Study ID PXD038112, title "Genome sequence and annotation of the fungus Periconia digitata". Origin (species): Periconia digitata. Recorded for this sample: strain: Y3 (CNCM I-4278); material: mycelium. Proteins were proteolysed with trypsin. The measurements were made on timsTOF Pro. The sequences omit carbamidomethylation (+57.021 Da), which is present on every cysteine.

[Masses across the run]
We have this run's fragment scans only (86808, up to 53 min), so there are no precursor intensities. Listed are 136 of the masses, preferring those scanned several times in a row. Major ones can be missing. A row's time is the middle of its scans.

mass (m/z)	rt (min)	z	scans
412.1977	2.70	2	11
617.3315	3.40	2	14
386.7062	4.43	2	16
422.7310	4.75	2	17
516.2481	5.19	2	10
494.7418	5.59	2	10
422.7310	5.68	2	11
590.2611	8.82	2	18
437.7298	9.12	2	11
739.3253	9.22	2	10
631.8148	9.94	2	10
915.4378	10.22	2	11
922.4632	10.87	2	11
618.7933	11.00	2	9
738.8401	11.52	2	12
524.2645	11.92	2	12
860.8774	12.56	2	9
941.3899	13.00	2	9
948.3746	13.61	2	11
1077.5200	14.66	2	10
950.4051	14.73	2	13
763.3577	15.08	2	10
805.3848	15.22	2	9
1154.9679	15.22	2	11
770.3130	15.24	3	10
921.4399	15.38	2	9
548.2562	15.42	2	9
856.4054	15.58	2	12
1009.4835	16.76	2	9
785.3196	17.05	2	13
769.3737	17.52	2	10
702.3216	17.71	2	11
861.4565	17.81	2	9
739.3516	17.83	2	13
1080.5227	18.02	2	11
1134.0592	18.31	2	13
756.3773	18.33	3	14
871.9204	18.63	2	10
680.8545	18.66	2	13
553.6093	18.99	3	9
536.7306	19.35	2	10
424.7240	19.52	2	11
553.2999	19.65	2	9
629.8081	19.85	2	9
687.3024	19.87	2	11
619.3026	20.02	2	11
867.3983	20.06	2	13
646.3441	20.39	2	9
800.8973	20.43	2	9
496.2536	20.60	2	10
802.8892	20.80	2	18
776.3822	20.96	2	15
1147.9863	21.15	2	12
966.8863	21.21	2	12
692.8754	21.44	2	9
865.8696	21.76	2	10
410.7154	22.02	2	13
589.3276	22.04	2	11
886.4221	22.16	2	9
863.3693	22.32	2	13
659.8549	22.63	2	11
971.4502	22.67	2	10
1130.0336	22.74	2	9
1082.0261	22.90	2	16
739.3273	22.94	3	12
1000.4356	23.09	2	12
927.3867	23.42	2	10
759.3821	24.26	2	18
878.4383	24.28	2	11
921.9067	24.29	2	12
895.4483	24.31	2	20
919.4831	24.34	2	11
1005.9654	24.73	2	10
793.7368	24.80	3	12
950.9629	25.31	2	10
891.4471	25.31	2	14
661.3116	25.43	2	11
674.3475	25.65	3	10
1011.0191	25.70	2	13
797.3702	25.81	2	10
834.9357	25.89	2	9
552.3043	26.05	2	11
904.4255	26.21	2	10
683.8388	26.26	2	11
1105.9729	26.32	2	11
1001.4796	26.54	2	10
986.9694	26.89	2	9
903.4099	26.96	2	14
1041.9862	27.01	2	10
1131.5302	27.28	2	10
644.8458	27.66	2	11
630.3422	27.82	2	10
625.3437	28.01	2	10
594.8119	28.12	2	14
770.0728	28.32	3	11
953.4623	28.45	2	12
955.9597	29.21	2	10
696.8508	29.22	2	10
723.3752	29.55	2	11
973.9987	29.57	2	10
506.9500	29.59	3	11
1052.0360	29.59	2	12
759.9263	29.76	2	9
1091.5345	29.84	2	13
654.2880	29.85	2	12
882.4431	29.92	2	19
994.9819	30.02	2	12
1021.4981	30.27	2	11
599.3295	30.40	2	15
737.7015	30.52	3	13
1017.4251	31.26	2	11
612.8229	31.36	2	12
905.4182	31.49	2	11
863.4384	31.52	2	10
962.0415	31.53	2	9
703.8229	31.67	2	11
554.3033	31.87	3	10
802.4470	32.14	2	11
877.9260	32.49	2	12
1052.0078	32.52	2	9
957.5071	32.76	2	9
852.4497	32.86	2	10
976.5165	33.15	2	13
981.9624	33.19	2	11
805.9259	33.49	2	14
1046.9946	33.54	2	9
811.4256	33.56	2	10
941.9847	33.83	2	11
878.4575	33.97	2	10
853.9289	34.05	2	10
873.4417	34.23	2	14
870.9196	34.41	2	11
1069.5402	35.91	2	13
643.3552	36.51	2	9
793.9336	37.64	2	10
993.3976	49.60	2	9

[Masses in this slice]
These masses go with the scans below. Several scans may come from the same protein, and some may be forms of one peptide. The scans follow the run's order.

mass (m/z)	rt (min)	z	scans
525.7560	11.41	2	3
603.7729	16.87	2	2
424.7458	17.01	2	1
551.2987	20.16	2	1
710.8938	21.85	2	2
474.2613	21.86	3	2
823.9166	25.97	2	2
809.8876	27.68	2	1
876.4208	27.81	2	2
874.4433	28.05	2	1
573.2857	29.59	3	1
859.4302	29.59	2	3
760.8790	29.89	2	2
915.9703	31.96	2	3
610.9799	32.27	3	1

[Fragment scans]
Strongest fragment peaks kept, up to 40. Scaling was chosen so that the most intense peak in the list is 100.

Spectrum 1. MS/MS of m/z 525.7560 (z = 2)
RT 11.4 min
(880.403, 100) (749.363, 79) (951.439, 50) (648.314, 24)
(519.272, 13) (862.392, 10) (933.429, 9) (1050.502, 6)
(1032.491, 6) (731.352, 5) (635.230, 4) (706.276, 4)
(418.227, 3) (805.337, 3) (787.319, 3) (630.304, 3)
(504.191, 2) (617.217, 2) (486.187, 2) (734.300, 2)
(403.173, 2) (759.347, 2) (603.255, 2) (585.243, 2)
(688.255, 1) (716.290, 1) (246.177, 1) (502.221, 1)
Interpretation: not identified

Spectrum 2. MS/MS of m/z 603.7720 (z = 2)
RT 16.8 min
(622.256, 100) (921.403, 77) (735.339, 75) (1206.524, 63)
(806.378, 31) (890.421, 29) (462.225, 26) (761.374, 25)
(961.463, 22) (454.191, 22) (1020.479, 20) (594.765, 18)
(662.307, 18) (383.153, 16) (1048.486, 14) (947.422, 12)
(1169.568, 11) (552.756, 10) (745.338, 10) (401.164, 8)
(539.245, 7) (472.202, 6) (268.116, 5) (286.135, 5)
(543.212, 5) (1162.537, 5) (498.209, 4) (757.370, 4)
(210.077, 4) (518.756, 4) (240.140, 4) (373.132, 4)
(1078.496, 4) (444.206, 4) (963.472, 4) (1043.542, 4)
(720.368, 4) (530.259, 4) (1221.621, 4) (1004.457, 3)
Interpretation: EGVDALCSEAR [0.99]
Annotated peaks:
* 286.14 = b3
* 383.15 = b4-H2O
* 401.16 = b4
* 444.21 = a5
* 454.19 = b5-H2O
* 462.23 = y4
* 472.20 = b5
* 539.25 = y10(2+)
* 594.77 = precursor-H2O(2+)
* 622.26 = y5
* 735.34 = y6
* 806.38 = y7
* 921.40 = y8
* 1020.48 = y9

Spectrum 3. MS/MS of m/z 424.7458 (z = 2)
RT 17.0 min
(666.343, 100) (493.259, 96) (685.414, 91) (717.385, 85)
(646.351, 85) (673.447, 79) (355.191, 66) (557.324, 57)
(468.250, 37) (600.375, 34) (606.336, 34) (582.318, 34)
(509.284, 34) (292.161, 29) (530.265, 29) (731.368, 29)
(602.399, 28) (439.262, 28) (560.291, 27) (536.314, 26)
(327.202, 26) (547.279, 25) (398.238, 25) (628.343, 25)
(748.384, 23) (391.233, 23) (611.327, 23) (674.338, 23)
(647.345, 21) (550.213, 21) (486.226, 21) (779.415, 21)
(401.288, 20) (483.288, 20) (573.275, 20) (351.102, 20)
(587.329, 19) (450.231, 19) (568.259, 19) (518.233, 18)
Interpretation: YKPGTVAL [0.99]
Annotated peaks:
* 292.16 = b2
* 355.19 = int PGTV
* 547.28 = b5
* 557.32 = y6
* 628.34 = b6-H2O
* 646.35 = b6
* 685.41 = y7
* 717.39 = b7

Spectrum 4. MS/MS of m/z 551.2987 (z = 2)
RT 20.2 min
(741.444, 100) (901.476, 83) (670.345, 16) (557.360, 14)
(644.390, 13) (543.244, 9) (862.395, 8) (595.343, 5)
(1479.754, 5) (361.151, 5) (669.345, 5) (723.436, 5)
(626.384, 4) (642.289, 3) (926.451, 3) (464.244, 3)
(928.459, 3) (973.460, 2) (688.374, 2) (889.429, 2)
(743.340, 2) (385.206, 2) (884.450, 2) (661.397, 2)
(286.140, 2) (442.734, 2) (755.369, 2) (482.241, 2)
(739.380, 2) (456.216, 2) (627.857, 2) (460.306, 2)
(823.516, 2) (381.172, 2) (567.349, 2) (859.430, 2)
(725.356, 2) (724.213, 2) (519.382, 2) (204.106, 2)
Interpretation: SLCPSPTVLK [0.99]
Annotated peaks:
* 361.15 = b3
* 385.21 = int SPTV
* 442.73 = y8-NH3(2+)
* 460.31 = y4
* 557.36 = y5
* 595.34 = int PSPTVL
* 626.38 = y6-H2O
* 642.29 = b6
* 644.39 = y6
* 723.44 = y7-H2O
* 741.44 = y7
* 743.34 = b7
* 884.45 = y8-NH3
* 901.48 = y8

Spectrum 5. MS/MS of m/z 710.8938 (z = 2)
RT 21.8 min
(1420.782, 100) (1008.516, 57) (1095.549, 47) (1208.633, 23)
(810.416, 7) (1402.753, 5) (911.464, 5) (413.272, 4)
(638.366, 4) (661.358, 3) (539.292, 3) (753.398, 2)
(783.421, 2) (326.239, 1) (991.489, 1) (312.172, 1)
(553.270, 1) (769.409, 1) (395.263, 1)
Interpretation: SLLVPTGPM(+15.99)KYAK [0.90]
Annotated peaks:
* 395.26 = b4-H2O
* 413.27 = b4
* 753.40 = y6
* 810.42 = y7
* 911.46 = y8
* 991.49 = y9-NH3
* 1008.52 = y9
* 1420.78 = precursor

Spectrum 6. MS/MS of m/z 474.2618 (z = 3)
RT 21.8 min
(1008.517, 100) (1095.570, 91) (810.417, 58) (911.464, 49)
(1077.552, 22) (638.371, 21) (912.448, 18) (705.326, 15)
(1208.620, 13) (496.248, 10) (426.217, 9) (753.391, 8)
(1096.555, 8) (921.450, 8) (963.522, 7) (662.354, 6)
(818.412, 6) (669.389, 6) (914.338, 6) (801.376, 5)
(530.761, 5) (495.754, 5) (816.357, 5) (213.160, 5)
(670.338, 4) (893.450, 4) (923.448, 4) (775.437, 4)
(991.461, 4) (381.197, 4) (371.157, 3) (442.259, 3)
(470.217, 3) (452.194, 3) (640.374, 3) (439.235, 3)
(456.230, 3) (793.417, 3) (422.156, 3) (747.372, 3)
Same neutral mass as scan 5, in a different charge state and at about the same time. Recurring here: that scan's y6, y7, y8 and y9.
Interpretation: SLLVPTGPM(+15.99)KYAK [0.90]
Annotated peaks:
* 213.16 = int LV
* 495.75 = y9-H2O(2+)
* 496.25 = y9-NH3(2+)
* 753.39 = y6
* 810.42 = y7
* 893.45 = y8-H2O
* 911.46 = y8
* 1008.52 = y9

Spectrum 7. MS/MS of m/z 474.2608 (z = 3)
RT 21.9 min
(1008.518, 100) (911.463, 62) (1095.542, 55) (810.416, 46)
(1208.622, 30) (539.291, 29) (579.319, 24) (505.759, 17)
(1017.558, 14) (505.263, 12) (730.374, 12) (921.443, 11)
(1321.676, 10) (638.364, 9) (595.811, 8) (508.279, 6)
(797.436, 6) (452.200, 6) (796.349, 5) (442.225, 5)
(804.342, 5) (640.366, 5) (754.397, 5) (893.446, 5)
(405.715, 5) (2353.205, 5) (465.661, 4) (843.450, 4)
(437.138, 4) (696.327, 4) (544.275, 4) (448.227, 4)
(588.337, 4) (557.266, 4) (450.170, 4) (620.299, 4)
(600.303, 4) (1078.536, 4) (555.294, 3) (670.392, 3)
Same precursor as scan 6 and at about the same time. The peaks in common include that scan's y7, y8 and y9.
Interpretation: SLLVPTGPM(+15.99)KYAK [0.90]
Annotated peaks:
* 405.72 = y7(2+)
* 810.42 = y7
* 893.45 = y8-H2O
* 911.46 = y8
* 1008.52 = y9

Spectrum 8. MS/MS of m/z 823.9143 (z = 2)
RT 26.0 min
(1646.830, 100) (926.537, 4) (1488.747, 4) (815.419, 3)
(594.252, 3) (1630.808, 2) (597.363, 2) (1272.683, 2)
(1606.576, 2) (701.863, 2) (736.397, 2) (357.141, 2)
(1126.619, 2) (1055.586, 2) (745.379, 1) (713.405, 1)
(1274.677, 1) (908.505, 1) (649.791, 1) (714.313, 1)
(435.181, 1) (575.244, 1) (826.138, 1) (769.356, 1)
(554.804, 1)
Interpretation: ASSEFAQTIDHTVLK [0.90]
Annotated peaks:
* 357.14 = b4-H2O
* 554.80 = y10-NH3(2+)
* 575.24 = b6-H2O
* 597.36 = y5
* 815.42 = precursor-NH3(2+)
* 908.51 = y8-H2O
* 926.54 = y8
* 1272.68 = y11
* 1488.75 = y13
* 1646.83 = precursor

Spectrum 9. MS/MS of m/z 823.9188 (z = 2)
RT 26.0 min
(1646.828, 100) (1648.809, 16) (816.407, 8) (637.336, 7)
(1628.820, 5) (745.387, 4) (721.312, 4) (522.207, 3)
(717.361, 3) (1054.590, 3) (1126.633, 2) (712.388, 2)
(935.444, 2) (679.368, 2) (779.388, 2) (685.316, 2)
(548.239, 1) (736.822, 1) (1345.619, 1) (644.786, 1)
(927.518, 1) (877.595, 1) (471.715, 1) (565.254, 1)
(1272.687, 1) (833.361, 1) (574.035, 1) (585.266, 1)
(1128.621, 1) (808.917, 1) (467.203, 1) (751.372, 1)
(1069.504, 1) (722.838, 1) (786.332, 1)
Interpretation: ASSEFAQTIDHTVLK [0.80]; alternatively something unlisted [0.20]
Annotated peaks:
* 522.21 = b5
* 585.27 = b11-H2O(2+)
* 644.79 = b12(2+)
* 685.32 = b13-H2O(2+)
* 712.39 = y6
* 721.31 = b7
* 779.39 = y14-H2O(2+)
* 935.44 = b9
* 1054.59 = y9
* 1272.69 = y11
* 1646.83 = precursor

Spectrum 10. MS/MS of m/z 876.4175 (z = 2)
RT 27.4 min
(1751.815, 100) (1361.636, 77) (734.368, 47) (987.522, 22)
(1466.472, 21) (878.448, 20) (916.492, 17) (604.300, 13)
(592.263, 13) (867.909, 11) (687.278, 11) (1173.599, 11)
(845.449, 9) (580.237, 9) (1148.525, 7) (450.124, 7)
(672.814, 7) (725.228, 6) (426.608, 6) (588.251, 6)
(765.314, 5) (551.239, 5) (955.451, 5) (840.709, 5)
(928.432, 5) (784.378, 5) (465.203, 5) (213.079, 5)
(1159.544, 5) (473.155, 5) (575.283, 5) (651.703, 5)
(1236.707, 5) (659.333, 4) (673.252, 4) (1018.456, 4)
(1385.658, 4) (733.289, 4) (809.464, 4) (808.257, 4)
Interpretation: YTNAEWAAQIAETQR [0.90]
Annotated peaks:
* 604.30 = y5
* 765.31 = b6
* 845.45 = y7
* 867.91 = precursor-NH3(2+)
* 916.49 = y8
* 987.52 = y9
* 1148.53 = b10
* 1173.60 = y10

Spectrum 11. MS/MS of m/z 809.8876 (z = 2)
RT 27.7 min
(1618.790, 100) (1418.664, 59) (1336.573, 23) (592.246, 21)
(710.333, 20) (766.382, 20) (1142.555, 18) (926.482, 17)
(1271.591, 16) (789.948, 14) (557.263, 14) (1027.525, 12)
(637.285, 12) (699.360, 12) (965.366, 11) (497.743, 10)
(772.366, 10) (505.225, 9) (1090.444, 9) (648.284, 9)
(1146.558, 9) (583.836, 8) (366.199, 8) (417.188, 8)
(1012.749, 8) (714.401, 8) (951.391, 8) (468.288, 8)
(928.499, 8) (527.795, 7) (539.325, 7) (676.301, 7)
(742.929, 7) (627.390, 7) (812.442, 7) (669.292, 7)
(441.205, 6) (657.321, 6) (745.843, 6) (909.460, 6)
Interpretation: SLFEDTNLCAIHAK [0.99]
Annotated peaks:
* 468.29 = y4
* 505.23 = int LFED
* 539.33 = y5
* 592.25 = b5
* 699.36 = y6
* 766.38 = y13(2+)
* 812.44 = y7
* 909.46 = y8-NH3
* 926.48 = y8
* 1027.53 = y9
* 1142.56 = y10
* 1271.59 = y11
* 1418.66 = y12

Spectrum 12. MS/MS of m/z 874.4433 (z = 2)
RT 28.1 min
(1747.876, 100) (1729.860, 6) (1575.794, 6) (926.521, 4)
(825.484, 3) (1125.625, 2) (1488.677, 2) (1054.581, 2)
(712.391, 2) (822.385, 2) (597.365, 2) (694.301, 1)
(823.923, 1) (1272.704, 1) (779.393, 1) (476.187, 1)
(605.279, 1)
Against scan 8, this peptide measures about 101.06 Da heavier. Shared peaks include scan 8's y5, y8 and y11.
Interpretation: TASSEFAQTIDHTVLK [0.99]
Annotated peaks:
* 597.37 = y5
* 694.30 = b7
* 712.39 = y6
* 779.39 = y14-H2O(2+)
* 823.92 = y15(2+)
* 825.48 = y7
* 926.52 = y8
* 1054.58 = y9
* 1125.63 = y10
* 1272.70 = y11
* 1488.68 = b14
* 1575.79 = y14
* 1747.88 = precursor

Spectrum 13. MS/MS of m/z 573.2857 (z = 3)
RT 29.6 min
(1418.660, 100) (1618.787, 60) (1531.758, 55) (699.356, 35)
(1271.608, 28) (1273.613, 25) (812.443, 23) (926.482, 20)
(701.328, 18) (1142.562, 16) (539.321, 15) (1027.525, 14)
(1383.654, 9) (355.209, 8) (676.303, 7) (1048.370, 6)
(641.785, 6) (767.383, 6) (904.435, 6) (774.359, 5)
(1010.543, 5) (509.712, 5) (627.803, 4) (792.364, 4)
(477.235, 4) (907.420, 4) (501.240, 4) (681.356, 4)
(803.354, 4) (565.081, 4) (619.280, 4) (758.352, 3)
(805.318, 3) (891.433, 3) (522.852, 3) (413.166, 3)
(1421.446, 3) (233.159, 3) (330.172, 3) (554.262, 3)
Compared with scan 11, this peptide measures about 99.07 Da heavier. Recurring here: that scan's y5, y6, y7, y8, y9, y10, y11 and y12.
Interpretation: VSLFEDTNLCAIHAK [0.99]
Annotated peaks:
* 355.21 = y3
* 477.24 = int SLFE
* 539.32 = y5
* 627.80 = y11-NH3(2+)
* 699.36 = y6
* 701.33 = y12-NH3(2+)
* 774.36 = b7-H2O
* 792.36 = b7
* 812.44 = y7
* 926.48 = y8
* 1027.53 = y9
* 1142.56 = y10
* 1271.61 = y11
* 1418.66 = y12
* 1531.76 = y13
* 1618.79 = y14

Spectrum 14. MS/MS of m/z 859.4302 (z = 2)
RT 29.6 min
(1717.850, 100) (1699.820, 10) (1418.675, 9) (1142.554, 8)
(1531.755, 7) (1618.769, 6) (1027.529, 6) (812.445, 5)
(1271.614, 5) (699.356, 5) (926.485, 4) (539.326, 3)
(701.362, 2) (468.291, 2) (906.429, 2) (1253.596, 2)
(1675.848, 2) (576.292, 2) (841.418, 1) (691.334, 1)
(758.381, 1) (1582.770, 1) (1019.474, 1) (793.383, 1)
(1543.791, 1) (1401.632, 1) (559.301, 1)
The same neutral mass as scan 13, in a different charge state and at about the same time. The peaks in common include that scan's y7, y8, y9, y10, y11, y12, y13 and y14.
Interpretation: VSLFEDTNLCAIHAK [0.99]
Annotated peaks:
* 468.29 = y4
* 539.33 = y5
* 576.29 = b5
* 691.33 = b6
* 699.36 = y6
* 812.45 = y7
* 906.43 = b8
* 926.49 = y8
* 1027.53 = y9
* 1142.55 = y10
* 1253.60 = y11-H2O
* 1271.61 = y11
* 1401.63 = y12-NH3
* 1418.68 = y12
* 1531.76 = y13
* 1618.77 = y14
* 1717.85 = precursor

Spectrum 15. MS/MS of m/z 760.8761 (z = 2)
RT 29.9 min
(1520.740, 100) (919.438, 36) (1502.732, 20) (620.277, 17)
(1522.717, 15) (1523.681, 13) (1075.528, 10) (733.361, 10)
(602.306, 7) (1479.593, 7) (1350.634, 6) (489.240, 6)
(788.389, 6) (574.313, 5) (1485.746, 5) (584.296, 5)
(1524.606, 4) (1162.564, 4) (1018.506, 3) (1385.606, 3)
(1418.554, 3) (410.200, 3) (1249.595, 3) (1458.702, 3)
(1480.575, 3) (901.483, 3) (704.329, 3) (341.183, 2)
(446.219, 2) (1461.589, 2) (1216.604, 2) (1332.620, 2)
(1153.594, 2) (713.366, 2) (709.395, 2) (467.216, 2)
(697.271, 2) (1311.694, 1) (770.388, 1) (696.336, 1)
Interpretation: LGTSSGVWIMQEGR [0.99]
Annotated peaks:
* 341.18 = b4-H2O
* 446.22 = b5
* 489.24 = y4
* 574.31 = a7
* 584.30 = b7-H2O
* 602.31 = b7
* 620.28 = y5
* 704.33 = y13(2+)
* 733.36 = y6
* 770.39 = b8-H2O
* 788.39 = b8
* 901.48 = b9
* 919.44 = y7
* 1018.51 = y8
* 1075.53 = y9
* 1162.56 = y10
* 1249.60 = y11
* 1332.62 = y12-H2O
* 1350.63 = y12
* 1520.74 = precursor

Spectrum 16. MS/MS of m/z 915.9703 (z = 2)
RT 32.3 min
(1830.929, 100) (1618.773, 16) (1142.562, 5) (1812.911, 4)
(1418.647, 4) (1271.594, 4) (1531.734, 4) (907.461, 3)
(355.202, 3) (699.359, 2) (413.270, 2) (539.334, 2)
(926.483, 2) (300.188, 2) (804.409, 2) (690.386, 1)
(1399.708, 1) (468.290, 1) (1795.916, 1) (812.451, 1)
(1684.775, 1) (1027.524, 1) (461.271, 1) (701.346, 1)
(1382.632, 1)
Compared with scan 14, this peptide measures about 113.08 Da heavier. Recurring here: scan 14's y7, y8, y9, y10, y11, y12, y13 and y14. Shifted by that mass: scan 14's b6 to 804.41 (b7 here).
Interpretation: LVSLFEDTNLCAIHAK [0.99]
Annotated peaks:
* 300.19 = b3
* 355.20 = y3
* 413.27 = b4
* 468.29 = y4
* 539.33 = y5
* 699.36 = y6
* 804.41 = b7
* 812.45 = y7
* 907.46 = precursor-NH3(2+)
* 926.48 = y8
* 1027.52 = y9
* 1142.56 = y10
* 1271.59 = y11
* 1418.65 = y12
* 1531.73 = y13
* 1618.77 = y14
* 1830.93 = precursor

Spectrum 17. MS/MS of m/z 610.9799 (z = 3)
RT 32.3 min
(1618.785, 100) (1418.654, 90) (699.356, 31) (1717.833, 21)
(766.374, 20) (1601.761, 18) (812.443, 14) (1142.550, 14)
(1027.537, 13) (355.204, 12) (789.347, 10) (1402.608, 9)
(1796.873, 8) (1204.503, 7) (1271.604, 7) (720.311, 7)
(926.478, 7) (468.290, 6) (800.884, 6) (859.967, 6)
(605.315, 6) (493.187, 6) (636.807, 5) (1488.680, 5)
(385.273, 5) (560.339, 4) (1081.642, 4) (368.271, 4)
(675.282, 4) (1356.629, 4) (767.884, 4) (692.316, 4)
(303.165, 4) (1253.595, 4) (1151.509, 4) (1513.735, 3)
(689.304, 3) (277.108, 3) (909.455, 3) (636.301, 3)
The same neutral mass as scan 16, in a different charge state and at about the same time. Recurring here: that scan's y6, y7, y8, y9, y10, y11, y12 and y14.
Interpretation: LVSLFEDTNLCAIHAK [0.99]
Annotated peaks:
* 355.20 = y3
* 468.29 = y4
* 493.19 = int FEDT
* 560.34 = b5
* 605.32 = precursor-NH3(3+)
* 636.30 = y11(2+)
* 699.36 = y6
* 766.37 = y13(2+)
* 800.88 = y14-H2O(2+)
* 812.44 = y7
* 909.46 = y8-NH3
* 926.48 = y8
* 1027.54 = y9
* 1142.55 = y10
* 1253.60 = y11-H2O
* 1271.60 = y11
* 1418.65 = y12
* 1513.74 = y13-H2O
* 1601.76 = y14-NH3
* 1618.79 = y14
* 1717.83 = y15

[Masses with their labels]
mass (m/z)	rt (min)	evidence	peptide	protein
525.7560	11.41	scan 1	not assigned	-
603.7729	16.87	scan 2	EGVDALCSEAR	Phosphodeoxyriboaldolase (A0A9W4UIJ3)
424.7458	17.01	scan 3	YKPGTVAL	Histone H3 (A0A9W4UFY5)
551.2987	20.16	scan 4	SLCPSPTVLK	Phosphodeoxyriboaldolase (A0A9W4UIJ3)
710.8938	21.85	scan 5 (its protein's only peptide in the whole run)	SLLVPTGPM(+15.99)KYAK	ubiquitinyl hydrolase 1 (A0A9W4XVM9) (rests on one peptide)
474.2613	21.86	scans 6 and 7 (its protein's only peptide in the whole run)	SLLVPTGPM(+15.99)KYAK	ubiquitinyl hydrolase 1 (A0A9W4XVM9) (rests on one peptide)
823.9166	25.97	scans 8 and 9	ASSEFAQTIDHTVLK	Phosphodeoxyriboaldolase (A0A9W4UIJ3)
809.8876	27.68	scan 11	SLFEDTNLCAIHAK	Histone H3 (A0A9W4UFY5)
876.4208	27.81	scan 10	YTNAEWAAQIAETQR	Phosphodeoxyriboaldolase (A0A9W4UIJ3)
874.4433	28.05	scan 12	TASSEFAQTIDHTVLK	Phosphodeoxyriboaldolase (A0A9W4UIJ3)
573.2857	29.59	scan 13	VSLFEDTNLCAIHAK	Histone H3 (A0A9W4UFY5)
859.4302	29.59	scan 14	VSLFEDTNLCAIHAK	Histone H3 (A0A9W4UFY5)
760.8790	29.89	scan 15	LGTSSGVWIMQEGR	Phosphodeoxyriboaldolase (A0A9W4UIJ3)
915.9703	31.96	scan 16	LVSLFEDTNLCAIHAK	Histone H3 (A0A9W4UFY5)
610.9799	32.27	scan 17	LVSLFEDTNLCAIHAK	Histone H3 (A0A9W4UFY5)

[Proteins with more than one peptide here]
- Scans 2, 4, 8, 10, 12 and 15: 6 peptides of Phosphodeoxyriboaldolase (PDIGIT_LOCUS9057, A0A9W4UIJ3). These scans cover residues 38-52, 76-91, 97-107, 272-281 and 379-392 of its 427 residues. Scan 9 may belong here too.
- Scans 3, 11, 13, 14, 16 and 17: 4 peptides of Histone H3 (PDIGIT_LOCUS8079, A0A9W4UFY5). These scans cover residues 42-49 and 101-116 of its 136 residues.